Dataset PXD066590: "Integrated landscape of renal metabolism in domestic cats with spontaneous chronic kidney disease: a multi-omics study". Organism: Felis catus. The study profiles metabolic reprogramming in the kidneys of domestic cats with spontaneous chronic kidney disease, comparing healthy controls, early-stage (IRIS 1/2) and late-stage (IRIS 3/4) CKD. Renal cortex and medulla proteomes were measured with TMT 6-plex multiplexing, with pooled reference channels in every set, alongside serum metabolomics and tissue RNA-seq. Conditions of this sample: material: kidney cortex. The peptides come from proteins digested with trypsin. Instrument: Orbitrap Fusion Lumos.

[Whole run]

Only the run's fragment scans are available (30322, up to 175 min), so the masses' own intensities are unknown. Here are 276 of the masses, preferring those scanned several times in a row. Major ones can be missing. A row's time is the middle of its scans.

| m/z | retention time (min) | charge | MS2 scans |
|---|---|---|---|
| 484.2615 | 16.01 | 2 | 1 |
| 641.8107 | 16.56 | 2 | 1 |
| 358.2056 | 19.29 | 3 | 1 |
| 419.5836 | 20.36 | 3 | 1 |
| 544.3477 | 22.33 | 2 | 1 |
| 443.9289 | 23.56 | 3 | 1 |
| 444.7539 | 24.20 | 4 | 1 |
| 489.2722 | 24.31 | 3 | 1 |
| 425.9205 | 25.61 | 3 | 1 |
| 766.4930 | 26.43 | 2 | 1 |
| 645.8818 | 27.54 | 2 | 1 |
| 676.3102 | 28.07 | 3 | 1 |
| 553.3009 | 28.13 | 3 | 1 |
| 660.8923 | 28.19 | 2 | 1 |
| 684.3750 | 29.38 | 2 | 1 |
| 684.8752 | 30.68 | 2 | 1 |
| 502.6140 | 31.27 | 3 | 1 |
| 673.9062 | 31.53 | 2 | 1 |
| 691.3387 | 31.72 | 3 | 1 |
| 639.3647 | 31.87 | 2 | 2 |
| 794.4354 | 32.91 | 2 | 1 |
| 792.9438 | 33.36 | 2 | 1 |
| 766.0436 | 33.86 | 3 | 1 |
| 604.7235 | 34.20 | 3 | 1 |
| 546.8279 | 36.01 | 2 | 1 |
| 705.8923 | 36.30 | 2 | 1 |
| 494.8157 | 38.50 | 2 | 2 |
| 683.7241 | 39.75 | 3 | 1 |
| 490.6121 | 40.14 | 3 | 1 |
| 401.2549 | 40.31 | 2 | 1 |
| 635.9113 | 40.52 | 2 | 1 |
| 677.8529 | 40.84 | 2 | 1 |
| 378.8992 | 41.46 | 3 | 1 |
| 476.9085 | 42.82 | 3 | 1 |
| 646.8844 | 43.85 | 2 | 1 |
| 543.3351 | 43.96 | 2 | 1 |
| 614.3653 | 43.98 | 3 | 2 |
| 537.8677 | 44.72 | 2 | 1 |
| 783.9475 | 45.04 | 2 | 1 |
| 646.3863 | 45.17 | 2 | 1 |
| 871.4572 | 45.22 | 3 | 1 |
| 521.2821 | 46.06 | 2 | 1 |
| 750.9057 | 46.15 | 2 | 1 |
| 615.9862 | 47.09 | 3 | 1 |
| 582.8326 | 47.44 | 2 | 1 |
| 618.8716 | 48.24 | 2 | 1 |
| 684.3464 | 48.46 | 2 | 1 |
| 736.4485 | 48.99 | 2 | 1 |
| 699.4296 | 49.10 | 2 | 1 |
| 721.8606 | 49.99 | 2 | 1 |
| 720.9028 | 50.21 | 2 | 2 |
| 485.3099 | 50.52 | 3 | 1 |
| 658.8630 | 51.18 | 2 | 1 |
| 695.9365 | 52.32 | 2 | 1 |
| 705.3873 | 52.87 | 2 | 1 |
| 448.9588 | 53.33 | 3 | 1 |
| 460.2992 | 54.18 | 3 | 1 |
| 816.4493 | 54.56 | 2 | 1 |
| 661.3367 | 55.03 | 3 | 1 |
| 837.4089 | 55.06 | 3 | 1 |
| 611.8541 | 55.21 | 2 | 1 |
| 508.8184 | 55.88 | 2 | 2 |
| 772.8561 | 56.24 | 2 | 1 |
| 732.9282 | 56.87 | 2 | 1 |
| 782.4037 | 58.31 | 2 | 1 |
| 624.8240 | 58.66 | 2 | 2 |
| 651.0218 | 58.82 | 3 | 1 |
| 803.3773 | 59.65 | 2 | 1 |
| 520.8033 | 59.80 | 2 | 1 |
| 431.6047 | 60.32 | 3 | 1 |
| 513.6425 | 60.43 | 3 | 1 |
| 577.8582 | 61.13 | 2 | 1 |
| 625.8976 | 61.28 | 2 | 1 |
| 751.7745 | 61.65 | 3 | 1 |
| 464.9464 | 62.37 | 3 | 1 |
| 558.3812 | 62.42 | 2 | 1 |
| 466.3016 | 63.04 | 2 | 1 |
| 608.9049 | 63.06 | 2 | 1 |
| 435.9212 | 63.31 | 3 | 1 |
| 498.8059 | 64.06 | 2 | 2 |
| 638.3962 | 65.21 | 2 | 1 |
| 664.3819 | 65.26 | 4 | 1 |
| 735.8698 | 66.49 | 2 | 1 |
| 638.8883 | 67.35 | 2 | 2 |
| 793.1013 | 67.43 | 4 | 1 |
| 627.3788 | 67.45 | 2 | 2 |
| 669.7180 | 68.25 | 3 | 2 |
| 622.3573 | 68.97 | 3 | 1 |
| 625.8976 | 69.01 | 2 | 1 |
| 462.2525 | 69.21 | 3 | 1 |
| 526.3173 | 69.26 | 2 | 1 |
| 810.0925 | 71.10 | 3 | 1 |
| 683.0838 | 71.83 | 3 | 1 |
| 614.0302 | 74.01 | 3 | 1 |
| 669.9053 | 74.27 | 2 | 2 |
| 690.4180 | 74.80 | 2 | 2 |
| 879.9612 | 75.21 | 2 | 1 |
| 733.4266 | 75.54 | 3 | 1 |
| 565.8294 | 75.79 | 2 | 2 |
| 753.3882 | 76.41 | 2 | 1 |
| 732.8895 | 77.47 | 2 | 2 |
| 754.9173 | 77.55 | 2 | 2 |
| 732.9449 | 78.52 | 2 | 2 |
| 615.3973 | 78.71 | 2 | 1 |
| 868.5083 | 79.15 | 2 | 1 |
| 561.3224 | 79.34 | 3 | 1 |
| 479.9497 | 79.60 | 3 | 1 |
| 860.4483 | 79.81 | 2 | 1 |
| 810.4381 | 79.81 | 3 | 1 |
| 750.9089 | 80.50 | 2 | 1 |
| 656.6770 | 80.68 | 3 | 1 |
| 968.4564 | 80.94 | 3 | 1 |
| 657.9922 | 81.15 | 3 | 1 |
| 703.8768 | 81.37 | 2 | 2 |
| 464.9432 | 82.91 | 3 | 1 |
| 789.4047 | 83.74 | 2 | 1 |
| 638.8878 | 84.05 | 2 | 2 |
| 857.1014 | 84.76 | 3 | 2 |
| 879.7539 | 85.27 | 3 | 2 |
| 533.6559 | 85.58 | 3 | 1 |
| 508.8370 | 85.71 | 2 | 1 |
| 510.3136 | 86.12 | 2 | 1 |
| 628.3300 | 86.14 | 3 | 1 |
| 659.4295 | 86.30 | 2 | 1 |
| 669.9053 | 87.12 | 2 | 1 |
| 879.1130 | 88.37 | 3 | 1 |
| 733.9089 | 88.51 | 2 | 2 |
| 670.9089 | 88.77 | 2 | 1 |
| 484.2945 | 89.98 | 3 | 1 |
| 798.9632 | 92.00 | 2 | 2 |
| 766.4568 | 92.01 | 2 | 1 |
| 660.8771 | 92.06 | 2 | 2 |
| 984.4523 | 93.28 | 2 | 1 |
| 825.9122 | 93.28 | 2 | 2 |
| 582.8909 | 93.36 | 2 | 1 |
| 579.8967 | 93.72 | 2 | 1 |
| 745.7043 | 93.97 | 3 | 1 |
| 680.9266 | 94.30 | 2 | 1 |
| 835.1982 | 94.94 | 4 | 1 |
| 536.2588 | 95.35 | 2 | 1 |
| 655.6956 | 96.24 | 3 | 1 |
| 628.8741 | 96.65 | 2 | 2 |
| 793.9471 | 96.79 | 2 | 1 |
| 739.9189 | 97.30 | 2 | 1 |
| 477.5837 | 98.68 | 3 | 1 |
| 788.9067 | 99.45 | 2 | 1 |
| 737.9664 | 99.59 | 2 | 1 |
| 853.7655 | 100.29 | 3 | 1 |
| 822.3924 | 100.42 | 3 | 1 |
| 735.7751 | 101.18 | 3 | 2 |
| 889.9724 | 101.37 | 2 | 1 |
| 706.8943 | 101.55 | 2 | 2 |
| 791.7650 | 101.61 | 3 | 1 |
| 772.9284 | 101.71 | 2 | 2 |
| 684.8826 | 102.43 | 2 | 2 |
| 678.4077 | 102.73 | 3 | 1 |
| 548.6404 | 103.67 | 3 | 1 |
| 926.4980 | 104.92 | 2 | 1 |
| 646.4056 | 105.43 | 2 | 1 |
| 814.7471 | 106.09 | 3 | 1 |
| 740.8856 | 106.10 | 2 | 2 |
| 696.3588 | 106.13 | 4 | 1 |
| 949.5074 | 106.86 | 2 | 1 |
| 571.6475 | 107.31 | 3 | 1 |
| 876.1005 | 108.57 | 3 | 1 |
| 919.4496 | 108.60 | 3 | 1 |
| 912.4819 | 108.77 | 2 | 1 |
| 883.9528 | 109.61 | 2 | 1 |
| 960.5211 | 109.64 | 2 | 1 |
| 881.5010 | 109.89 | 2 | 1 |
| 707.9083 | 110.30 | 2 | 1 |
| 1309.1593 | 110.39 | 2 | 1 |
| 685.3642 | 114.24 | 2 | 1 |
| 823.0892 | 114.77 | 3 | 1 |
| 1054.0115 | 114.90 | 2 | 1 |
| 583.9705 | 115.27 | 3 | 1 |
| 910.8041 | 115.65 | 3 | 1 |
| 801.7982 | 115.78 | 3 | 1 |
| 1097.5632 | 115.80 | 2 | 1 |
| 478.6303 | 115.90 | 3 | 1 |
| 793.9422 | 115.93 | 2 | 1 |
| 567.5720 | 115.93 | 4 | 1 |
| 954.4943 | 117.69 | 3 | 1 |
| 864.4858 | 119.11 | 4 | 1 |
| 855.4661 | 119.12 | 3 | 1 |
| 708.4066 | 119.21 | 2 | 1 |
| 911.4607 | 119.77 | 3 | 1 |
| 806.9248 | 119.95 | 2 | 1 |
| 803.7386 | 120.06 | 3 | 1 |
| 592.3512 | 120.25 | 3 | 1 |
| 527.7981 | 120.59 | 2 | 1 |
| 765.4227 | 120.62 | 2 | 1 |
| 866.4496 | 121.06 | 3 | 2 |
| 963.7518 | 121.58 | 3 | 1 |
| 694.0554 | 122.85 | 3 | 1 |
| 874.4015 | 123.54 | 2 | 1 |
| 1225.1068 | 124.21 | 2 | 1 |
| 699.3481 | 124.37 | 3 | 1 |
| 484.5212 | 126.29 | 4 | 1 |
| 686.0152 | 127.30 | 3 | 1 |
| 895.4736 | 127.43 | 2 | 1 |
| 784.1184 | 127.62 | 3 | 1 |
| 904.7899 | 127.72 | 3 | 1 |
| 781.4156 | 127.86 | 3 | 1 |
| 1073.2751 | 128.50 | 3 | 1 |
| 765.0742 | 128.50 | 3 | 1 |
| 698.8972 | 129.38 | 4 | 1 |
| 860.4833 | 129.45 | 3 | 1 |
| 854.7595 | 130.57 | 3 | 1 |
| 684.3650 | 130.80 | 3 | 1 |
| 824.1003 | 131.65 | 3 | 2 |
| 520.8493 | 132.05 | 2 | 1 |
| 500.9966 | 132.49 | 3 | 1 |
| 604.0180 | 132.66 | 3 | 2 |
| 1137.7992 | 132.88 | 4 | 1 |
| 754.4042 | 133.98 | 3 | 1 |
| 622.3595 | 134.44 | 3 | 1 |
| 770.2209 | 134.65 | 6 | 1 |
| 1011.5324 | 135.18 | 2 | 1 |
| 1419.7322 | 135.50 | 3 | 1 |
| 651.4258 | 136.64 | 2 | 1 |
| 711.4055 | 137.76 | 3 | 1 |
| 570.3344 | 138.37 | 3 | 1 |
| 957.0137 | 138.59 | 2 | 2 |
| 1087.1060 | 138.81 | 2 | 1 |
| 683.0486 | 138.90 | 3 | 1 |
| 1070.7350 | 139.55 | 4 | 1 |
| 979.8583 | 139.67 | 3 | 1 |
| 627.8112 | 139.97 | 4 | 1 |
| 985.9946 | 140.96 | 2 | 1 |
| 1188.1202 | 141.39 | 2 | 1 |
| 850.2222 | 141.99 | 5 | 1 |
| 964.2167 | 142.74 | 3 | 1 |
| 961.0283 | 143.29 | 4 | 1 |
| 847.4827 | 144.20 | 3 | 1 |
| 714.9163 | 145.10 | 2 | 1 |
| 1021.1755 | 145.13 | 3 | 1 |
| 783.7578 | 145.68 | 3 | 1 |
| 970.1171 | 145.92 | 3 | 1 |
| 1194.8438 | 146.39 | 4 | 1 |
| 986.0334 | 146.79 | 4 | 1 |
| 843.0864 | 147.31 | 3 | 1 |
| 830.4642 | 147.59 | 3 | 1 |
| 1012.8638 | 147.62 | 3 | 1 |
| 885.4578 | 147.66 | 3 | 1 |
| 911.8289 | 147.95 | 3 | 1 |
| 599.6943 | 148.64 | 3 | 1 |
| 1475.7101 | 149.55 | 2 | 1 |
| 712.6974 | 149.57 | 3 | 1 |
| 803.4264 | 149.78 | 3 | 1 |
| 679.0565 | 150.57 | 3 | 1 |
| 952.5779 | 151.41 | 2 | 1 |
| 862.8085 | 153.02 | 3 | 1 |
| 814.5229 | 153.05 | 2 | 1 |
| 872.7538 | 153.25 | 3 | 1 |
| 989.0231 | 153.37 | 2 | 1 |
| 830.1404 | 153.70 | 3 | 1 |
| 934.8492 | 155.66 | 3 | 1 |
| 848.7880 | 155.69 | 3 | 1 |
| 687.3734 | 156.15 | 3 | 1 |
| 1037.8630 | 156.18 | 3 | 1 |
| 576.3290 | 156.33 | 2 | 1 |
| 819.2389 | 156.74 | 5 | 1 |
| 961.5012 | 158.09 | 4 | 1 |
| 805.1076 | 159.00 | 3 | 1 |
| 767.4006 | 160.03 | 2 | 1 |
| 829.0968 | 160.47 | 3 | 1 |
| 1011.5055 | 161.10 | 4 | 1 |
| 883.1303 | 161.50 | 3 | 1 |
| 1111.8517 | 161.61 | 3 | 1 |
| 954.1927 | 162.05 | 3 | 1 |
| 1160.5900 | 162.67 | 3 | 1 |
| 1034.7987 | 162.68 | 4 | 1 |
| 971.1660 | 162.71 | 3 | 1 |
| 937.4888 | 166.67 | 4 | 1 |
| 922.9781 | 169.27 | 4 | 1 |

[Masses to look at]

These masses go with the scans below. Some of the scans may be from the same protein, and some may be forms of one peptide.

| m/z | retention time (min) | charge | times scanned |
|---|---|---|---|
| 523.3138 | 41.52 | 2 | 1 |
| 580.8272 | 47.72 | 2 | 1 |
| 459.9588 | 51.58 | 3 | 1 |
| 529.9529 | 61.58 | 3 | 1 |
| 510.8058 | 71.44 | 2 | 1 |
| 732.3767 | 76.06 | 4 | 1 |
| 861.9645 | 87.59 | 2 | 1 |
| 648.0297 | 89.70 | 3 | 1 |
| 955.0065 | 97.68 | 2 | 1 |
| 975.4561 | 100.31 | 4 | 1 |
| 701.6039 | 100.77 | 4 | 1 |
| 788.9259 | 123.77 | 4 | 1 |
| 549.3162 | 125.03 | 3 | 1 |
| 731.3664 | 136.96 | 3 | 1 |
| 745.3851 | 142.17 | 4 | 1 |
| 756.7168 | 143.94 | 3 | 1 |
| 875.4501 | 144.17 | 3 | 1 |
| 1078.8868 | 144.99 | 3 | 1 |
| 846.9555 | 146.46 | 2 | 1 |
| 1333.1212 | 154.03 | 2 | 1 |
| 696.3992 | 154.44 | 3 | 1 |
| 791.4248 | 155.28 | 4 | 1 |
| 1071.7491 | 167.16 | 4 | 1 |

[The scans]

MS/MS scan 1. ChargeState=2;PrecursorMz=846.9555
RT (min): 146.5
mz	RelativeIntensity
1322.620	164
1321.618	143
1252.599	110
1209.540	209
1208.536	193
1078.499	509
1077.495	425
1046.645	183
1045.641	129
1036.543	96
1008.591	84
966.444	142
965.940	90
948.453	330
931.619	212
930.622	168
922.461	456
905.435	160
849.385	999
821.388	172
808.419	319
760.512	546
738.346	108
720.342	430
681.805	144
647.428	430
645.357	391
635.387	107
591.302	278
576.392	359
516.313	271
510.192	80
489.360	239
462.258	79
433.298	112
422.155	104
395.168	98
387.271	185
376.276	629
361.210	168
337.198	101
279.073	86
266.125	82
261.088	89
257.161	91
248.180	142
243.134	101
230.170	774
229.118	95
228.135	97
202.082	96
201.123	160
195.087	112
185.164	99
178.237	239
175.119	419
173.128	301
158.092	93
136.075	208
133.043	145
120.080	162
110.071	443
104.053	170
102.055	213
Leading candidate: SLNSDMDGILASLK[TMT6plex] (confidence 99%)
Matched peaks:
y1+ +K[TMT6plex]: 376.276
y2+ +L: 489.360
y3+ +S: 576.392
y4+ +A: 647.428
y5+ +L: 760.512
y7+ +GI: 930.622
y8+ +D: 1045.641
b2+ +SL: 201.123
a2+: 173.128
immonium M: 104.053
cleaved tag: 230.170

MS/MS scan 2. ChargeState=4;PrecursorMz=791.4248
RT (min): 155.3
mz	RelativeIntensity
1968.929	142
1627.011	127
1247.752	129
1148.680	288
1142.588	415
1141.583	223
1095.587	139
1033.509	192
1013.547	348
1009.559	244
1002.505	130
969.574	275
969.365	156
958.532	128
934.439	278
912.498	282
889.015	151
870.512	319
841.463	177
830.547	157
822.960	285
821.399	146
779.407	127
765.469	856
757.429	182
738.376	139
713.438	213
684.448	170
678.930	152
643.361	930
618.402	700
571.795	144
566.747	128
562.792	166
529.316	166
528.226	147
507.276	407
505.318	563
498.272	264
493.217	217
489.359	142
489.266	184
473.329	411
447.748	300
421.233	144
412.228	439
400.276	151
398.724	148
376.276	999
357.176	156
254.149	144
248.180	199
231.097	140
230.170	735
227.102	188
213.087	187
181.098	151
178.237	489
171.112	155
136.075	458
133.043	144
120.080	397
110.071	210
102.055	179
Leading candidate: [TMT6plex]-AVENPTATEIQDVC[Carbamidomethyl]SAVGLNVFLEK[TMT6plex] (confidence 99%)
Matched peaks:
y1+ +K[TMT6plex]: 376.276
y2+ +E: 505.318
y3+ +L: 618.402
y4+ +F: 765.469
y8+: 1148.680
y9+ +V: 1247.752
b2+ +[TMT6plex]-AV: 400.276
b3+ +E: 529.316
b4+ +N: 643.361
b6+ +PT: 841.463
b7+ +A: 912.498
b8+ +T: 1013.547
b9+ +E: 1142.588
int IQD: 357.176
int VFLE: 489.266
immonium E: 102.055
immonium F: 120.080
immonium C(cam): 133.043
cleaved tag: 230.170

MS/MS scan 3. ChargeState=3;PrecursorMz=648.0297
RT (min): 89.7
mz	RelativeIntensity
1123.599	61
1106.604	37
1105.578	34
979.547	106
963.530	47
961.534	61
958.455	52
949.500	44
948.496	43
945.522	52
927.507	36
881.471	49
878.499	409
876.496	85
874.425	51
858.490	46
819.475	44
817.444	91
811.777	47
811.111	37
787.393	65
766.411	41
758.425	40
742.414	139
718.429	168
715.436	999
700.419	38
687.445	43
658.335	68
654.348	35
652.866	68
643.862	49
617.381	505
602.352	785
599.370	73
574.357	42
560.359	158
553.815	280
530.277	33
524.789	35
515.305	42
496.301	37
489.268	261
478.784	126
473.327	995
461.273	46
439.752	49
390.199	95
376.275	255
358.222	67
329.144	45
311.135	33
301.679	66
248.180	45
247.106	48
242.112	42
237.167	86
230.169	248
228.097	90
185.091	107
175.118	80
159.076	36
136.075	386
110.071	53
Leading candidate: [TMT6plex]-QFMREAAYLAGLVSR at M+1 (confidence 40%) / anything else (confidence 60%)
Matched peaks:
y1+ +R: 175.118
y6+: 602.352
y6++: 301.679
y7+ +L: 715.436
y8+ +Y: 878.499
y8++: 439.752
b1+ +[TMT6plex]-Q: 358.222
immonium Y: 136.075
cleaved tag: 230.169

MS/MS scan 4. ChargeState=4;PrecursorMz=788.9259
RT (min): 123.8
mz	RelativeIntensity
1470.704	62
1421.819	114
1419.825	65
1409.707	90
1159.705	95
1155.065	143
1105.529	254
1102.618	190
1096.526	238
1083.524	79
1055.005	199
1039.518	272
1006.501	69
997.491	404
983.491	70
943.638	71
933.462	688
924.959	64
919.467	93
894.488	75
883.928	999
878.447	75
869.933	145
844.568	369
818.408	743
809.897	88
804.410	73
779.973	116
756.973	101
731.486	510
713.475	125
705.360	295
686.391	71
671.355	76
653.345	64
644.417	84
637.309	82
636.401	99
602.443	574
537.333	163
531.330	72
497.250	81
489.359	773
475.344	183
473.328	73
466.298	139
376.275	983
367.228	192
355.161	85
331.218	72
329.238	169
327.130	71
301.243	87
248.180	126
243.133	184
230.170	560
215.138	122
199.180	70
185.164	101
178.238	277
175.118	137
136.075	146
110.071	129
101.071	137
Leading candidate: [TMT6plex]-VHAVQC[Carbamidomethyl]DVRDPEMVQN[Deamidated]TVLELIK[TMT6plex] (confidence 98%)
Matched peaks:
y1+ +K[TMT6plex]: 376.275
y2+ +I: 489.359
y3+ +L: 602.443
y4+ +E: 731.486
y5+ +L: 844.568
y6+ +V: 943.638
y8+ +N[Deamidated]T: 1159.705
b1+ +[TMT6plex]-V: 329.238
b2+ +H: 466.298
b3+ +A: 537.333
b4+ +V: 636.401
b7+ +QC[Carbamidomethyl]D: 1039.518
b10+ +VRD: 1409.707
b10++: 705.360
b12++ +PE: 818.408
b13++ +M: 883.928
b14++ +V: 933.462
b15++ +Q: 997.491
b16++ +N[Deamidated]: 1055.005
b17++ +T: 1105.529
b18++ +V: 1155.065
y4-H2O+: 713.475
b12-NH3++: 809.897
b17-H2O++: 1096.526
a1+: 301.243
int LE-CO: 215.138
int LE: 243.133
immonium Q: 101.071
immonium H: 110.071
cleaved tag: 230.170

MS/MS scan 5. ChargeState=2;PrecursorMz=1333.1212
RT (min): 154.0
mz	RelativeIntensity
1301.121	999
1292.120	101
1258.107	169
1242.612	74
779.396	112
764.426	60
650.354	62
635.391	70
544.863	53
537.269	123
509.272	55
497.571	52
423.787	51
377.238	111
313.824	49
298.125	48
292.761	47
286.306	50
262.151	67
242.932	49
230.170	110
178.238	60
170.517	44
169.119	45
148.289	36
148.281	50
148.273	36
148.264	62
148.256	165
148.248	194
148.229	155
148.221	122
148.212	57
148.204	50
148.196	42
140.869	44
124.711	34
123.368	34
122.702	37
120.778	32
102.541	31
Leading candidate: [TMT6plex]-FC[Carbamidomethyl]LEGM[Oxidation]EESGSEGLEELIFSR at M+1 (confidence 90%)
Matched peaks:
y2+ +SR: 262.151
y5+ +LIF: 635.391
y6+ +E: 764.426
b1+ +[TMT6plex]-F: 377.238
b2+ +C[Carbamidomethyl]: 537.269
b3+ +L: 650.354
b4+ +E: 779.396
a2+: 509.272
cleaved tag: 230.170

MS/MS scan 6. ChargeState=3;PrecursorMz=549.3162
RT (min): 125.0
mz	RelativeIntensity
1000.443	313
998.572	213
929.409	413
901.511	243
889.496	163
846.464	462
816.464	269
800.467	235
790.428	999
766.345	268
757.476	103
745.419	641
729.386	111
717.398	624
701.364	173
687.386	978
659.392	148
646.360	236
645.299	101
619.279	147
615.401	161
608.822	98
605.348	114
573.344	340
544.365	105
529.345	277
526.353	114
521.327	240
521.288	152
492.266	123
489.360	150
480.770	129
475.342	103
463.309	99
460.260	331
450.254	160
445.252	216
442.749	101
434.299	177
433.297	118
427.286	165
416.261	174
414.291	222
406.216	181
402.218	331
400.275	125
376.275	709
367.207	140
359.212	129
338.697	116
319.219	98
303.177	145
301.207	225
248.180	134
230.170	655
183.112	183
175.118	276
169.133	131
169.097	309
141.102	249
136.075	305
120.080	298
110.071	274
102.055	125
Leading candidate: [TMT6plex]-ETLNLTSELLQR (confidence 99%)
Matched peaks:
y1+ +R: 175.118
y2+ +Q: 303.177
y3+ +L: 416.261
y4+ +L: 529.345
y6+ +SE: 745.419
y7+ +T: 846.464
b1+ +[TMT6plex]-E: 359.212
b2+ +T: 460.260
b3+ +L: 573.344
b4+ +N: 687.386
b5+ +L: 800.467
b6+ +T: 901.511
a4+: 659.392
immonium E: 102.055
cleaved tag: 230.170

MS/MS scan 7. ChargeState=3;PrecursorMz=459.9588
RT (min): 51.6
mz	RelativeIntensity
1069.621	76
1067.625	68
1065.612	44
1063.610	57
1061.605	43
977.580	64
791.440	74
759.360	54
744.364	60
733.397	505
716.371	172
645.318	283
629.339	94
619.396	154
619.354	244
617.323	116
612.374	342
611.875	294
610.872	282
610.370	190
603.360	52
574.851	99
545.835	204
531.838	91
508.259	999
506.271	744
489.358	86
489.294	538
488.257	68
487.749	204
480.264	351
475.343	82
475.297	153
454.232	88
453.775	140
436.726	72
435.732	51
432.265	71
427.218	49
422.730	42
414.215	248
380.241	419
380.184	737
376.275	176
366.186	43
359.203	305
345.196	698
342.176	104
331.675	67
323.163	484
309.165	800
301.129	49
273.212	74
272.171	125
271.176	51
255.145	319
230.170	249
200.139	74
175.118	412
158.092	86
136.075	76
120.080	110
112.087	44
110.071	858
Leading candidate: [TMT6plex]-K[TMT6plex]GDFAIIR (confidence 99%)
Matched peaks:
y1+ +R: 175.118
y5+: 619.396
y7+ +GD: 791.440
b3++ +[TMT6plex]-K[TMT6plex]GD: 380.241
b4++ +F: 453.775
b5+ +A: 977.580
b5++: 489.294
b6++ +I: 545.835
y1-NH3+: 158.092
y2-NH3+: 271.176
y6-NH3++: 359.203
immonium R-NH3: 112.087
immonium F: 120.080
cleaved tag: 230.170

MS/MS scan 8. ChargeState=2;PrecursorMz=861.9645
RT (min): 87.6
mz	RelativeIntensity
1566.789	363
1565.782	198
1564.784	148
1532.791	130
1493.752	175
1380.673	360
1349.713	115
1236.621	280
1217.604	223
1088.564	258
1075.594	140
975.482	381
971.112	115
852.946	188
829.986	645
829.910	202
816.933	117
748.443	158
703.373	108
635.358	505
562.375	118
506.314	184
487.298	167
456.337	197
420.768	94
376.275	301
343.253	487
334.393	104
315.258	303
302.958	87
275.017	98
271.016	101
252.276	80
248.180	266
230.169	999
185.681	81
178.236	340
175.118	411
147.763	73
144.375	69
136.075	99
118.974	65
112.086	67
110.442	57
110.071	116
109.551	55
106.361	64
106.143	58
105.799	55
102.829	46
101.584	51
Leading candidate: [TMT6plex]-LYEIGGGTSEIAQR (confidence 99%)
Matched peaks:
y1+ +R: 175.118
y4+ +IAQ: 487.298
y6+ +SE: 703.373
y10+: 975.482
y11+ +I: 1088.564
y12+ +E: 1217.604
y13+ +Y: 1380.673
b1+ +[TMT6plex]-L: 343.253
b2+ +Y: 506.314
b3+ +E: 635.358
b4+ +I: 748.443
b10+: 1236.621
b11+ +I: 1349.713
a1+: 315.258
prec-H2O++: 852.946
immonium R-NH3: 112.086
immonium Y: 136.075
cleaved tag: 230.169

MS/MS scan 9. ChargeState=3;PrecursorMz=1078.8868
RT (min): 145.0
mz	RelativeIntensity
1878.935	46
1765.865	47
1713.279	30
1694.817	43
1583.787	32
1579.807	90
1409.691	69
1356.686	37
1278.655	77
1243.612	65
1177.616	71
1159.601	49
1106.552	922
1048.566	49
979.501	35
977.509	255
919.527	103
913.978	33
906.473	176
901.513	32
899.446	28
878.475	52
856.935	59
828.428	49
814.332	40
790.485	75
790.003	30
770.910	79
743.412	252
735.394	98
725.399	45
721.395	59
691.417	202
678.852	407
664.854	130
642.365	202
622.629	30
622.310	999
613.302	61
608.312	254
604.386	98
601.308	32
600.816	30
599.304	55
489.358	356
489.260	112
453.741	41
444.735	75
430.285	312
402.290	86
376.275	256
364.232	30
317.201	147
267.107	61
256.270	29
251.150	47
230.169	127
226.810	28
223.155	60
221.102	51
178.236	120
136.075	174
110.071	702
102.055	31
Leading candidate: [TMT6plex]-SIPDTYAEHLIAN[Deamidated]GLMTEEEVSDIK[TMT6plex] (confidence 99%)
Matched peaks:
y1+ +K[TMT6plex]: 376.275
y2+ +I: 489.358
y3+ +D: 604.386
y4+ +S: 691.417
y5+ +V: 790.485
y6+ +E: 919.527
y7+ +E: 1048.566
y8+ +E: 1177.616
y9+ +T: 1278.655
y10+ +M: 1409.691
y12+ +GL: 1579.807
y13+ +N[Deamidated]: 1694.817
y14+ +A: 1765.865
y15+ +I: 1878.935
b1+ +[TMT6plex]-S: 317.201
b2+ +I: 430.285
b4+ +PD: 642.365
b5+ +T: 743.412
b6+ +Y: 906.473
b7+ +A: 977.509
b8+ +E: 1106.552
b9+ +H: 1243.612
b9++: 622.310
b10+ +L: 1356.686
b10++: 678.852
b11++ +I: 735.394
b12++ +A: 770.910
b13++ +N[Deamidated]: 828.428
b14++ +G: 856.935
y6-H2O+: 901.513
y8-H2O+: 1159.601
b5-H2O+: 725.399
b9-H2O++: 613.302
a2+: 402.290
a6+: 878.475
int HL-CO: 223.155
int HL: 251.150
int EH: 267.107
int HLI: 364.232
immonium E: 102.055
immonium H: 110.071
immonium Y: 136.075
cleaved tag: 230.169

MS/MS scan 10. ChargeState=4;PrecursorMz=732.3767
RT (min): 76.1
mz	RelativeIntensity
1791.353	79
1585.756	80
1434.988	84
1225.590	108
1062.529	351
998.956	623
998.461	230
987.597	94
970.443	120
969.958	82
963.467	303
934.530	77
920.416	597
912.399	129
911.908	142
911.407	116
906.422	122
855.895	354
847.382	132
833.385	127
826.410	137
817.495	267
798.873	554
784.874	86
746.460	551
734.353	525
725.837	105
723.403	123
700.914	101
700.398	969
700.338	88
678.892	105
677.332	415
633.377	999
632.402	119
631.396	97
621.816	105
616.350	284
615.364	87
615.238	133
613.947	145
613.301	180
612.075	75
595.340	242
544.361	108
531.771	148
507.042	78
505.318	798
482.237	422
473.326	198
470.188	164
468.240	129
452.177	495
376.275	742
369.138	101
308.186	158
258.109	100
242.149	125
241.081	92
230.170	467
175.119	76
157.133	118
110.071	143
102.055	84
Leading candidate: [TMT6plex]-HIDC[Carbamidomethyl]AHVYQNENEVGLAIQEK[TMT6plex] at M+1 (confidence 90%)
Matched peaks:
y1+ +K[TMT6plex]: 376.275
y2+ +E: 505.318
y3+ +Q: 633.377
y4+ +I: 746.460
y5+ +A: 817.495
y7+ +GL: 987.597
b3+ +[TMT6plex]-HID: 595.340
b5+ +C[Carbamidomethyl]A: 826.410
b6+ +H: 963.467
b6++: 482.237
b7+ +V: 1062.529
b7++: 531.771
b8+ +Y: 1225.590
b8++: 613.301
b9++ +Q: 677.332
b10++ +N: 734.353
b11++ +E: 798.873
b12++ +N: 855.895
b13++ +E: 920.416
b13+++: 613.947
b14++ +V: 969.958
b15++ +G: 998.461
y3-H2O+: 615.364
y3-NH3+: 616.350
y3-H2O++: 308.186
b10-NH3++: 725.837
b12-NH3++: 847.382
b13-H2O++: 911.407
b13-NH3++: 911.908
int IQ: 242.149
int QE: 258.109
int C[Carbamidomethyl]AH: 369.138
immonium E: 102.055
immonium H: 110.071
cleaved tag: 230.170
b13-NH3++ isotope: 912.399
b15++ isotope: 998.956

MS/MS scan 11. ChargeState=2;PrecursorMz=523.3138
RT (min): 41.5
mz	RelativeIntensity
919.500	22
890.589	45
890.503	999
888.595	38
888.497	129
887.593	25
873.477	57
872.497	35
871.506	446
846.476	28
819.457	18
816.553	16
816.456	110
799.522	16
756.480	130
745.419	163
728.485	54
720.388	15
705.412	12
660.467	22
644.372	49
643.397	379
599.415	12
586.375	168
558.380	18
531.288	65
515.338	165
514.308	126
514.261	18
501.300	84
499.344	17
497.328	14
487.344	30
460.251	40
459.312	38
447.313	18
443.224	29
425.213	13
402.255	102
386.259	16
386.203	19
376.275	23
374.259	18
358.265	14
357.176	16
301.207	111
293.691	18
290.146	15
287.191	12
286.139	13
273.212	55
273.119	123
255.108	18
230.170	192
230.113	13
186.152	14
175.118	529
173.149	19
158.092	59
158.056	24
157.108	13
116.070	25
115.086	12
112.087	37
Leading candidate: [TMT6plex]-ATLAGLDR (confidence 99%)
Matched peaks:
y1+ +R: 175.118
y2+ +D: 290.146
y4+ +GL: 460.251
y5+ +A: 531.288
y6+ +L: 644.372
y7+ +T: 745.419
b1+ +[TMT6plex]-A: 301.207
b2+ +T: 402.255
b3+ +L: 515.338
b4+ +A: 586.375
b5+ +G: 643.397
b6+ +L: 756.480
b7+ +D: 871.506
y1-H2O+: 157.108
y1-NH3+: 158.092
y2-NH3+: 273.119
y3-NH3+: 386.203
y4-NH3+: 443.224
y5-NH3+: 514.261
b3-H2O+: 497.328
a1+: 273.212
a2+: 374.259
a3+: 487.344
a4+: 558.380
a6+: 728.485
prec-H2O++: 514.308
int GLD: 286.139
int AGLD: 357.176
immonium R-NH3: 112.087
cleaved tag: 230.170
b7+ isotope: 872.497

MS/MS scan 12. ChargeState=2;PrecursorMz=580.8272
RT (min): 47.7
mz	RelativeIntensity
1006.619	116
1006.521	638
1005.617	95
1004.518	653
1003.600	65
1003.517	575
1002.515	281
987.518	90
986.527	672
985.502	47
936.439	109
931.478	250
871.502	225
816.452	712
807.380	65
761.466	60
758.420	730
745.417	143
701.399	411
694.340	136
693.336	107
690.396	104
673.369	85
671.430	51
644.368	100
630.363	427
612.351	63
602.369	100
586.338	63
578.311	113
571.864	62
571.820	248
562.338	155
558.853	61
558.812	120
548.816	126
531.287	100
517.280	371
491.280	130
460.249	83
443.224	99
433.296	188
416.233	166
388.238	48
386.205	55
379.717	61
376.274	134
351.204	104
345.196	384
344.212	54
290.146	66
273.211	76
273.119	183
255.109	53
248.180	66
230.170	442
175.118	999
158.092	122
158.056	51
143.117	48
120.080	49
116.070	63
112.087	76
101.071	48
Against scan 11, the neutral mass is about 115.03 Da heavier. The peaks in common include scan 11's y1+, y2+, y4+, y5+, y6+ and y7+. Moved by the same mass: that scan's b1+ to 416.233 (b2+ here), b2+ to 517.280 (b3+ here), b3+ to 630.363 (b4+ here), b4+ to 701.399 (b5+ here), b5+ to 758.420 (b6+ here).
Leading candidate: [TMT6plex]-DATLAGLDR (confidence 99%)
Matched peaks:
y1+ +R: 175.118
y2+ +D: 290.146
y4+ +GL: 460.249
y5+ +A: 531.287
y6+ +L: 644.368
y7+ +T: 745.417
y8+ +A: 816.452
b1+ +[TMT6plex]-D: 345.196
b2+ +A: 416.233
b3+ +T: 517.280
b4+ +L: 630.363
b5+ +A: 701.399
b6+ +G: 758.420
b7+ +L: 871.502
b8+ +D: 986.527
y1-NH3+: 158.092
y2-NH3+: 273.119
y3-NH3+: 386.205
y4-NH3+: 443.224
b4-H2O+: 612.351
a2+: 388.238
a4+: 602.369
prec-H2O++: 571.820
immonium R-NH3: 112.087
cleaved tag: 230.170
b8+ isotope: 987.518

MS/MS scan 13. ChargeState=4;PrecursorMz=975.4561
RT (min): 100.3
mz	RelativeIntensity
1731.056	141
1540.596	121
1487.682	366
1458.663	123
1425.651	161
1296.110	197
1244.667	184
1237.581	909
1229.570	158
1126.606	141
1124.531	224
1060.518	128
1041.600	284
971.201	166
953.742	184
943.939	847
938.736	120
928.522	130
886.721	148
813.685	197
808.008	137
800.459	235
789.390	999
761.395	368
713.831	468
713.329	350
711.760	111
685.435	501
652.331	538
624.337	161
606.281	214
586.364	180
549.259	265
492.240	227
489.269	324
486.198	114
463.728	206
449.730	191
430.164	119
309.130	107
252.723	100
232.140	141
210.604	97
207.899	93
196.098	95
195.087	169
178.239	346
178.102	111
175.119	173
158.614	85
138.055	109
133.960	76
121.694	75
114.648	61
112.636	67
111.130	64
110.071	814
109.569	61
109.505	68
Leading candidate: [TMT6plex]-VC[Carbamidomethyl]YHHGNNVDPEERDC[Carbamidomethyl]PEAFSDIQDVQILGR (confidence 99%)
Matched peaks:
y1+ +R: 175.119
y2+ +G: 232.140
y5+ +QIL: 586.364
y6+ +V: 685.435
y7+ +D: 800.459
y8+ +Q: 928.522
y9+ +I: 1041.600
y19++: 1124.531
y21++ +PE: 1237.581
y25++: 1458.663
b2+ +[TMT6plex]-VC[Carbamidomethyl]: 489.269
b3+ +Y: 652.331
b4+ +H: 789.390
b5++ +H: 463.728
b6++ +G: 492.240
b7++ +N: 549.259
b8++ +N: 606.281
b10+ +VD: 1425.651
b10++: 713.329
a3+: 624.337
a4+: 761.395
prec-NH3++++: 971.201
int HG: 195.087
int HGN: 309.130
immonium H: 110.071
b10++ isotope: 713.831

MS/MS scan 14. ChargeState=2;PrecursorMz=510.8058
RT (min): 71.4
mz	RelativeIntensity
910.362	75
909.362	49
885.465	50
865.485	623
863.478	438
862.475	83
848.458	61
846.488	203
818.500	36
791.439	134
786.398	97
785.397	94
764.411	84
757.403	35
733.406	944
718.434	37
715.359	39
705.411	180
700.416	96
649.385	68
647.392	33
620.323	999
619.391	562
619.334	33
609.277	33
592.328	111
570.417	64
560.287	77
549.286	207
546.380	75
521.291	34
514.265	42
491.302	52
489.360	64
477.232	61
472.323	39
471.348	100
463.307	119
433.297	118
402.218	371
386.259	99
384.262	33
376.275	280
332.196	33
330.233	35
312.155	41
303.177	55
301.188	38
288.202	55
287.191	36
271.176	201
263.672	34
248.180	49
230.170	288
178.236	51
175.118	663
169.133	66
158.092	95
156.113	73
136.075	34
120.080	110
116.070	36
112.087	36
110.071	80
Relative to scan 7, the neutral mass is about 357.26 Da lighter. The peaks in common include that scan's y1+ and y5+. Moved by the same mass: scan 7's b5+ to 620.323 (b4+ here).
Leading candidate: [TMT6plex]-GDFAIIR (confidence 99%)
Matched peaks:
y1+ +R: 175.118
y2+ +I: 288.202
y4+ +AI: 472.323
y5+ +F: 619.391
b1+ +[TMT6plex]-G: 287.191
b2+ +D: 402.218
b3+ +F: 549.286
b4+ +A: 620.323
b5+ +I: 733.406
b6+ +I: 846.488
y1-NH3+: 158.092
y2-NH3+: 271.176
y3-NH3+: 384.262
a3+: 521.291
a4+: 592.328
a5+: 705.411
a6+: 818.500
int FAI: 332.196
immonium R-NH3: 112.087
immonium F: 120.080
cleaved tag: 230.170

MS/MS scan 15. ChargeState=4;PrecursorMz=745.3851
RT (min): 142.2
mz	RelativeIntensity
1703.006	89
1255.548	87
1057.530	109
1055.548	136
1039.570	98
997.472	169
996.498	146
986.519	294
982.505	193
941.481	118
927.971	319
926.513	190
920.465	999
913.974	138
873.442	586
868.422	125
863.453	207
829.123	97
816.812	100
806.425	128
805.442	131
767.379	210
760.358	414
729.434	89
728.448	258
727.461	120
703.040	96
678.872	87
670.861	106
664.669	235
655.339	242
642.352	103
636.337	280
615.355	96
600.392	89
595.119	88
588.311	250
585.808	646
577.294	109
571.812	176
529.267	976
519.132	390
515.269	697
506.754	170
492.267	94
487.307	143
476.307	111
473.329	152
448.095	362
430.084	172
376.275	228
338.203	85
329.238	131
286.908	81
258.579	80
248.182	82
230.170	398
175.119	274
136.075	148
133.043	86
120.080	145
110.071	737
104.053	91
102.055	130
Leading candidate: [TMT6plex]-VFC[Carbamidomethyl]MTEEELK[TMT6plex]EHLLGDNAIDR at M+1 (confidence 99%)
Matched peaks:
y1+ +R: 175.119
y5+: 588.311
y7+ +GD: 760.358
y8+ +L: 873.442
y9+ +L: 986.519
y12++ +K[TMT6plex]EH: 805.442
y14++ +EL: 926.513
y16++ +EE: 1055.548
b1+ +[TMT6plex]-V: 329.238
b2+ +F: 476.307
b3+ +C[Carbamidomethyl]: 636.337
b4+ +M: 767.379
b5+ +T: 868.422
b6+ +E: 997.472
b8+ +EE: 1255.548
b10++ +LK[TMT6plex]: 863.453
b11++ +E: 927.971
b12++ +H: 996.498
b12+++: 664.669
y15-NH3++: 982.505
int ELK[TMT6plex]: 600.392
int EELK[TMT6plex]: 729.434
immonium E: 102.055
immonium M: 104.053
immonium H: 110.071
immonium F: 120.080
immonium C(cam): 133.043
cleaved tag: 230.170

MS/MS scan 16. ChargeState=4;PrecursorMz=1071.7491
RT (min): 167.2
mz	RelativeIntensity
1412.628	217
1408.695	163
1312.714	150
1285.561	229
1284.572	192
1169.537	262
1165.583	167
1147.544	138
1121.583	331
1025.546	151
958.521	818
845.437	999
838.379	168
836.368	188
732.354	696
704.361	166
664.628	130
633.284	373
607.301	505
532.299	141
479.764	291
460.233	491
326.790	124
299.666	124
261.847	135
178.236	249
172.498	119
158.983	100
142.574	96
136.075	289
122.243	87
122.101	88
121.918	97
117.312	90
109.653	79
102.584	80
Leading candidate: [TMT6plex]-DC[Carbamidomethyl]AGVILYSAEC[Carbamidomethyl]ATQVALDGIQC[Carbamidomethyl]FGAN[Deamidated]GYINDFPMGR (confidence 40%) / anything else (confidence 60%)
Matched peaks:
y4+: 460.233
y5+ +F: 607.301
y7+ +ND: 836.368
y10+ +GYI: 1169.537
y11+ +N[Deamidated]: 1284.572
y13+ +GA: 1412.628
b4+: 633.284
b5+ +V: 732.354
b6+ +I: 845.437
b7+ +L: 958.521
b8+ +Y: 1121.583
b11+ +SAE: 1408.695
a5+: 704.361
immonium Y: 136.075
y11+ isotope: 1285.561

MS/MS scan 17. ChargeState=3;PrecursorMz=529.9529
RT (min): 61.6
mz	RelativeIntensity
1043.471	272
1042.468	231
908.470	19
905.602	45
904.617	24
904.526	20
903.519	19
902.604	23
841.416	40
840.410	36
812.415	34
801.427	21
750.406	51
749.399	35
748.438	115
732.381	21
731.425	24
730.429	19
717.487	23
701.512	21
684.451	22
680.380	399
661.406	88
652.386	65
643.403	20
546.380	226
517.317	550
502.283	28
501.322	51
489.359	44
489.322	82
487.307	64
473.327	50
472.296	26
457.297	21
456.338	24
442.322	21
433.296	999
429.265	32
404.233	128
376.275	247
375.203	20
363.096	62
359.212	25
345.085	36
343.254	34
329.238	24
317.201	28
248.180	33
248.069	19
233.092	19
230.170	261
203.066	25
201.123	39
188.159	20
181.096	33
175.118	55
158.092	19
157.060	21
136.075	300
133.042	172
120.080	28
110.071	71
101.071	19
Leading candidate: [TMT6plex]-SSLYC[Carbamidomethyl]SDIGK[TMT6plex] (confidence 99%)
Matched peaks:
y1+ +K[TMT6plex]: 376.275
y2+ +G: 433.296
y3+ +I: 546.380
y4+ +D: 661.406
y5+ +S: 748.438
y6+ +C[Carbamidomethyl]: 908.470
b1+ +[TMT6plex]-S: 317.201
b2+ +S: 404.233
b3+ +L: 517.317
b4+ +Y: 680.380
b5+ +C[Carbamidomethyl]: 840.410
b7+ +SD: 1042.468
y4-H2O+: 643.403
y5-H2O+: 730.429
a3+: 489.322
a4+: 652.386
a5+: 812.415
int SL: 201.123
int SD: 203.066
int C[Carbamidomethyl]S: 248.069
int C[Carbamidomethyl]SD-H2O: 345.085
int C[Carbamidomethyl]SD: 363.096
immonium C(cam): 133.042
immonium Y: 136.075
cleaved tag: 230.170
b7+ isotope: 1043.471

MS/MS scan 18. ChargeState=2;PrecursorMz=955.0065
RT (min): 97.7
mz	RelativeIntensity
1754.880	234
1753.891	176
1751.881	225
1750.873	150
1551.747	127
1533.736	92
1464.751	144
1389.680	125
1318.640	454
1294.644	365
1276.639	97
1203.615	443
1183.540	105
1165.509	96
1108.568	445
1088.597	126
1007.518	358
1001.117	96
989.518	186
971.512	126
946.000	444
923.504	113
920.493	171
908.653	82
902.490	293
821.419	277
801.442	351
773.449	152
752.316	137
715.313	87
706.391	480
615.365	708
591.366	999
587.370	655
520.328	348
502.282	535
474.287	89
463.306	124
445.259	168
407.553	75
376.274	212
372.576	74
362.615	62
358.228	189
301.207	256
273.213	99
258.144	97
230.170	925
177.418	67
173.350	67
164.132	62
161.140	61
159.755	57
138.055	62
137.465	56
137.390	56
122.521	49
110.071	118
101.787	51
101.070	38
Leading candidate: [TMT6plex]-AGSGIWTSVDDAGSK[TMT6plex] (confidence 99%)
Matched peaks:
y1+ +K[TMT6plex]: 376.274
y2+ +S: 463.306
y3+ +G: 520.328
y4+ +A: 591.366
y5+ +D: 706.391
y6+ +D: 821.419
y7+ +V: 920.493
y8+ +S: 1007.518
y9+ +T: 1108.568
y10+ +W: 1294.644
y12+ +GI: 1464.751
b1+ +[TMT6plex]-A: 301.207
b2+ +G: 358.228
b3+ +S: 445.259
b4+ +G: 502.282
b5+ +I: 615.365
b6+ +W: 801.442
b7+ +T: 902.490
b8+ +S: 989.518
b9+ +V: 1088.597
b10+ +D: 1203.615
b11+ +D: 1318.640
b12+ +A: 1389.680
b14+ +GS: 1533.736
y10-H2O+: 1276.639
b8-H2O+: 971.512
a1+: 273.213
a4+: 474.287
a5+: 587.370
a6+: 773.449
prec-H2O++: 946.000
int SGI: 258.144
cleaved tag: 230.170

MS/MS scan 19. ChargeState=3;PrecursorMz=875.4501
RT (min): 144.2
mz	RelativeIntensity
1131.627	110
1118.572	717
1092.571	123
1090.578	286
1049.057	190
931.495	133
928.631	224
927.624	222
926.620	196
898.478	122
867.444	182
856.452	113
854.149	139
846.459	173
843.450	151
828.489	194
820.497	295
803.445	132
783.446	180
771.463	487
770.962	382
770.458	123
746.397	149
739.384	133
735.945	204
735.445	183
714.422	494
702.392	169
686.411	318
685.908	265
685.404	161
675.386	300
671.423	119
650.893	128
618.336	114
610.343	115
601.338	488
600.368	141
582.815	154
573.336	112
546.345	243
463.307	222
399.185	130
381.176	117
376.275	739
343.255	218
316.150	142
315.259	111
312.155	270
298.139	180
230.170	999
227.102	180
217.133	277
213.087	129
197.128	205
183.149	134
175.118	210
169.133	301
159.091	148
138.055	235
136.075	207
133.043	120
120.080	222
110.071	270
Leading candidate: [TMT6plex]-LEELC[Carbamidomethyl]PFPVDSLQQEM[Oxidation]SK[TMT6plex] (confidence 99%)
Matched peaks:
y1+ +K[TMT6plex]: 376.275
y2+ +S: 463.307
y3+ +M[Oxidation]: 610.343
y4+ +E: 739.384
y5+ +Q: 867.444
b1+ +[TMT6plex]-L: 343.255
b3+ +EE: 601.338
b4+ +L: 714.422
b7+ +C[Carbamidomethyl]PF: 1118.572
y3-CH4SO+: 546.345
y4-CH4SO+: 675.386
y5-CH4SO+: 803.445
y6-CH4SO+: 931.495
y7-H2O+: 1090.578
y8-CH4SO+: 1131.627
a1+: 315.259
int DSL-H2O: 298.139
int PVD: 312.155
int DSL: 316.150
int PVDS: 399.185
immonium F: 120.080
immonium C(cam): 133.043
cleaved tag: 230.170

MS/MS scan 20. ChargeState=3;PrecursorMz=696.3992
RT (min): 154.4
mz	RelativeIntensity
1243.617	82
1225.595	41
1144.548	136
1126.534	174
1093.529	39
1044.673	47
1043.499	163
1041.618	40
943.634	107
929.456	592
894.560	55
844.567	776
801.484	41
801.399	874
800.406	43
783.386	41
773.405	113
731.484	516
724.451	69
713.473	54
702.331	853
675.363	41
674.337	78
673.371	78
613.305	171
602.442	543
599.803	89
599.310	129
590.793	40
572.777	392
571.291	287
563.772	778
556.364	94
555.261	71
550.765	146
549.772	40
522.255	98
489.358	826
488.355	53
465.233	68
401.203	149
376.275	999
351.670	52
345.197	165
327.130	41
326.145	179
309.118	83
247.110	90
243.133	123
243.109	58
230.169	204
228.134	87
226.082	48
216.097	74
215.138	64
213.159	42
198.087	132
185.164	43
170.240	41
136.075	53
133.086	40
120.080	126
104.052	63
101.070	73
Relative to scan 4, this peptide measures about 1065.50 Da lighter. Shared peaks include that scan's y1+, y2+, y3+, y4+, y5+ and y6+.
Leading candidate: [TMT6plex]-DPEMVQNTVLELIK[TMT6plex] (confidence 99%)
Matched peaks:
y1+ +K[TMT6plex]: 376.275
y2+ +I: 489.358
y3+ +L: 602.442
y4+ +E: 731.484
y5+ +L: 844.567
y6+ +V: 943.634
b1+ +[TMT6plex]-D: 345.197
b3+ +PE: 571.291
b4+ +M: 702.331
b5+ +V: 801.399
b6+ +Q: 929.456
b7+ +N: 1043.499
b8+ +T: 1144.548
b9+ +V: 1243.617
y4-H2O+: 713.473
b5-H2O+: 783.386
b8-H2O+: 1126.534
b9-H2O+: 1225.595
a4+: 674.337
a5+: 773.405
int VL-CO: 185.164
int NT-H2O: 198.087
int VL: 213.159
int LE-CO: 215.138
int NT: 216.097
int VQ: 228.134
int QN: 243.109
int LE: 243.133
immonium Q: 101.070
immonium M: 104.052
cleaved tag: 230.169

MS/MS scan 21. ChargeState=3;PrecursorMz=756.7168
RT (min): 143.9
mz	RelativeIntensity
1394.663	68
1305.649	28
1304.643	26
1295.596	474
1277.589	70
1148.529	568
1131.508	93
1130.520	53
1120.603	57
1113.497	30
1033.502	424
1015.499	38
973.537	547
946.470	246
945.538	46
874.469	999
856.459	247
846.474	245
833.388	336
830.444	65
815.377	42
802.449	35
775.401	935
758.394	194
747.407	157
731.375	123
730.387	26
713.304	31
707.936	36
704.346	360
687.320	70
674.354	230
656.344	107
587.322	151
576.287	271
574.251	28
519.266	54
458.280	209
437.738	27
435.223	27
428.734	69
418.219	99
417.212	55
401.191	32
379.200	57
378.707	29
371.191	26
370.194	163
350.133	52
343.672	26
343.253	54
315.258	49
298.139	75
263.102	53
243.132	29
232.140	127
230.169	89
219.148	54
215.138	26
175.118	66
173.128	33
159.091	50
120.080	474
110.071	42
Leading candidate: [TMT6plex]-LDESTVVFN[Deamidated]SLEQGTWGR (confidence 40%) / anything else (confidence 60%)
Matched peaks:
y1+ +R: 175.118
y2+ +G: 232.140
y3+ +W: 418.219
y4+ +T: 519.266
y5+ +G: 576.287
y6+ +Q: 704.346
y7+ +E: 833.388
y8+ +L: 946.470
y9+ +S: 1033.502
y10+ +N[Deamidated]: 1148.529
y11+ +F: 1295.596
y12+ +V: 1394.663
b1+ +[TMT6plex]-L: 343.253
b2+ +D: 458.280
b3+ +E: 587.322
b4+ +S: 674.354
b5+ +T: 775.401
b6+ +V: 874.469
b7+ +V: 973.537
b8+ +F: 1120.603
y3-NH3+: 401.191
y6-NH3+: 687.320
y6-H2O++: 343.672
y7-H2O+: 815.377
y9-H2O+: 1015.499
y10-H2O+: 1130.520
y10-NH3+: 1131.508
y11-H2O+: 1277.589
b4-H2O+: 656.344
b6-H2O+: 856.459
b10-H2O+: 1304.643
b10-NH3+: 1305.649
a1+: 315.258
a5+: 747.407
a6+: 846.474
a7+: 945.538
int LE-CO: 215.138
int LE: 243.132
int FN[Deamidated]: 263.102
int FN[Deamidated]S: 350.133
int LEQ: 371.191
immonium F: 120.080
immonium W: 159.091
cleaved tag: 230.169

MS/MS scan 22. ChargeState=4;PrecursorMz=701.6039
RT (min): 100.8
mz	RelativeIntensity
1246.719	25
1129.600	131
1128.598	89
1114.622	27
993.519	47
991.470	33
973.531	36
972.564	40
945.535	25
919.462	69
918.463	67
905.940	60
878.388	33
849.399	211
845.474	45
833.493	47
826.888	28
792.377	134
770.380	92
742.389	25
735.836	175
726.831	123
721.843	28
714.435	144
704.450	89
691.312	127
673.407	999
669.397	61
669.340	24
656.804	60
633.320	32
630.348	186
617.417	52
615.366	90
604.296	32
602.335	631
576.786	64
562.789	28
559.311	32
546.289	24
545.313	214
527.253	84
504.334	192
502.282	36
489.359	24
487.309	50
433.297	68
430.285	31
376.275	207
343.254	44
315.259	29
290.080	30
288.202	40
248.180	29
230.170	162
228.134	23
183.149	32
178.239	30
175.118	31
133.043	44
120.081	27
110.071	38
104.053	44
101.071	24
Leading candidate: [TMT6plex]-GQMSHPGEVC[Carbamidomethyl]SALNLC[Carbamidomethyl]ESLQK[TMT6plex] (confidence 99%)
Matched peaks:
y1+ +K[TMT6plex]: 376.275
y2+ +Q: 504.334
y3+ +L: 617.417
y4+ +S: 704.450
y5+ +E: 833.493
y6+ +C[Carbamidomethyl]: 993.519
b3+ +[TMT6plex]-GQM: 546.289
b4+ +S: 633.320
b5+ +H: 770.380
b8++ +PGE: 527.253
b9++ +V: 576.786
b10++ +C[Carbamidomethyl]: 656.804
b12++ +SA: 735.836
b13++ +L: 792.377
b14++ +N: 849.399
b15++ +L: 905.940
y2-NH3+: 487.309
b11-H2O++: 691.312
b12-H2O++: 726.831
a5+: 742.389
int LN: 228.134
int C[Carbamidomethyl]E: 290.080
immonium Q: 101.071
immonium M: 104.053
immonium H: 110.071
immonium C(cam): 133.043
cleaved tag: 230.170

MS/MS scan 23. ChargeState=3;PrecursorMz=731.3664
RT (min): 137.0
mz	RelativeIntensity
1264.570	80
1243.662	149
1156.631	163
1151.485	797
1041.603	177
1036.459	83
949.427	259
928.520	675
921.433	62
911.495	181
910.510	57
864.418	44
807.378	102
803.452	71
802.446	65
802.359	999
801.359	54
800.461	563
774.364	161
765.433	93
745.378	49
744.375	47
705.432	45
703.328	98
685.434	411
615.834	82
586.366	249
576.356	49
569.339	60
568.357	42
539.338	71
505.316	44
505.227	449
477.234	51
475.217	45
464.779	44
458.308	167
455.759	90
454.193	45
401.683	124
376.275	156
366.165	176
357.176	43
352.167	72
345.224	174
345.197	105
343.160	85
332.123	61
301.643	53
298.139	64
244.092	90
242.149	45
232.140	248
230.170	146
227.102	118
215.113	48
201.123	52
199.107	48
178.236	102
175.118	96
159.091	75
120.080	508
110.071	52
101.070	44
Relative to scan 13, this peptide measures about 1706.72 Da lighter. Recurring here: scan 13's y1+, y2+, y5+, y6+, y7+, y8+ and y9+.
Leading candidate: [TMT6plex]-DC[Carbamidomethyl]PEAFSDIQDVQILGR (confidence 99%)
Matched peaks:
y1+ +R: 175.118
y2+ +G: 232.140
y3+ +L: 345.224
y4+ +I: 458.308
y5+ +Q: 586.366
y6+ +V: 685.434
y7+ +D: 800.461
y8+ +Q: 928.520
y9+ +I: 1041.603
y10+ +D: 1156.631
y11+ +S: 1243.662
b1+ +[TMT6plex]-D: 345.197
b2+ +C[Carbamidomethyl]: 505.227
b5+ +PEA: 802.359
b6+ +F: 949.427
b7+ +S: 1036.459
b8+ +D: 1151.485
b9+ +I: 1264.570
y2-NH3+: 215.113
y5-NH3+: 569.339
y8-H2O+: 910.510
y8-NH3+: 911.495
y8-H2O++: 455.759
a2+: 477.234
a5+: 774.364
a6+: 921.433
int PE-CO: 199.107
int PE: 227.102
int IQ: 242.149
int QD: 244.092
int PEA: 298.139
int QDV: 343.160
int DIQ: 357.176
immonium Q: 101.070
immonium F: 120.080
cleaved tag: 230.170

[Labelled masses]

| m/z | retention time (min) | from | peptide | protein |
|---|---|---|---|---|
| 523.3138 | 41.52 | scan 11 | [TMT6plex]-ATLAGLDR | HADHA |
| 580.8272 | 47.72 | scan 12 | [TMT6plex]-DATLAGLDR | HADHA |
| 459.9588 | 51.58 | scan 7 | [TMT6plex]-K[TMT6plex]GDFAIIR | DHTKD1 |
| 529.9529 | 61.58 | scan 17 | [TMT6plex]-SSLYC[Carbamidomethyl]SDIGK[TMT6plex] | DHTKD1 |
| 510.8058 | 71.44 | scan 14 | [TMT6plex]-GDFAIIR | DHTKD1 |
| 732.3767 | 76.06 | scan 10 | [TMT6plex]-HIDC[Carbamidomethyl]AHVYQNENEVGLAIQEK[TMT6plex] at M+1 | AKR1B1 |
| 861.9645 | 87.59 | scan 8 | [TMT6plex]-LYEIGGGTSEIAQR | a variant or close relative of IVD |
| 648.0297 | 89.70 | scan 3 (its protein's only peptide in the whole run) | [TMT6plex]-QFMREAAYLAGLVSR at M+1 (only a guess) | HSPA12B, if the peptide is right (rests on one peptide) |
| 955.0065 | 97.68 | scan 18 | [TMT6plex]-AGSGIWTSVDDAGSK[TMT6plex] | Ig-like domain-containing protein (A0ABI8AEV8) |
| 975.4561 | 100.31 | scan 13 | [TMT6plex]-VC[Carbamidomethyl]YHHGNNVDPEERDC[Carbamidomethyl]PEAFSDIQDVQILGR | PIPOX |
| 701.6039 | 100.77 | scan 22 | [TMT6plex]-GQMSHPGEVC[Carbamidomethyl]SALNLC[Carbamidomethyl]ESLQK[TMT6plex] | PSAP |
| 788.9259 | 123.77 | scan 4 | [TMT6plex]-VHAVQC[Carbamidomethyl]DVRDPEMVQN[Deamidated]TVLELIK[TMT6plex] | NADK |
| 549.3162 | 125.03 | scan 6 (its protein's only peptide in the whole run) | [TMT6plex]-ETLNLTSELLQR | SETD3 (rests on one peptide) |
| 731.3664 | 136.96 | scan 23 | [TMT6plex]-DC[Carbamidomethyl]PEAFSDIQDVQILGR | PIPOX |
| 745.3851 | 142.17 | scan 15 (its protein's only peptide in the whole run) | [TMT6plex]-VFC[Carbamidomethyl]MTEEELK[TMT6plex]EHLLGDNAIDR at M+1 | SETD3 (rests on one peptide) |
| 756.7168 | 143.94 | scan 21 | [TMT6plex]-LDESTVVFN[Deamidated]SLEQGTWGR (only a guess) | Galectin (A0ABI8AAP9), if the peptide is right |
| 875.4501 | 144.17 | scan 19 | [TMT6plex]-LEELC[Carbamidomethyl]PFPVDSLQQEM[Oxidation]SK[TMT6plex] | DHTKD1 |
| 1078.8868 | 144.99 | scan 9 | [TMT6plex]-SIPDTYAEHLIAN[Deamidated]GLMTEEEVSDIK[TMT6plex] | DHTKD1 |
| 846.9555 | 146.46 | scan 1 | SLNSDMDGILASLK[TMT6plex] | HADHA |
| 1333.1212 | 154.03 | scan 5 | [TMT6plex]-FC[Carbamidomethyl]LEGM[Oxidation]EESGSEGLEELIFSR at M+1 | CNDP2 |
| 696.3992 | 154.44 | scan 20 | [TMT6plex]-DPEMVQNTVLELIK[TMT6plex] | NADK |
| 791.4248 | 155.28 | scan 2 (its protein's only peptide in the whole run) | [TMT6plex]-AVENPTATEIQDVC[Carbamidomethyl]SAVGLNVFLEK[TMT6plex] | SRP19 (rests on one peptide) |
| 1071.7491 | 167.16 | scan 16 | [TMT6plex]-DC[Carbamidomethyl]AGVILYSAEC[Carbamidomethyl]ATQVALDGIQC[Carbamidomethyl]FGAN[Deamidated]GYINDFPMGR (only a guess) | IVD, if the peptide is right |

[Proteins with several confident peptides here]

- Scans 1, 11 and 12: 3 peptides of enoyl-CoA hydratase (HADHA, A0ABI7XMS2). These scans cover residues 391-399 and 647-660 of its 791 residues.
- Scans 4 and 20: 2 peptides of 2,4-dienoyl-CoA reductase 1 (NADK, A0ABI7YMC4). These scans cover residues 308-330 of its 532 residues.
- Scans 6 and 15: 2 peptides of protein-histidine N-methyltransferase (SETD3, A0ABI7XIA0). These scans cover residues 42-53 and 405-425 of its 619 residues.
- Scans 7, 9, 14, 17 and 19: 5 peptides of 2-oxoadipate dehydrogenase complex component E1 (DHTKD1, A0ABI7Y358). These scans cover residues 380-389, 458-482 and 828-853 of its 920 residues.
- Scans 13 and 23: 2 peptides of FAD dependent oxidoreductase domain-containing protein (PIPOX, A0ABI8ALK1). These scans cover residues 272-302 of its 392 residues.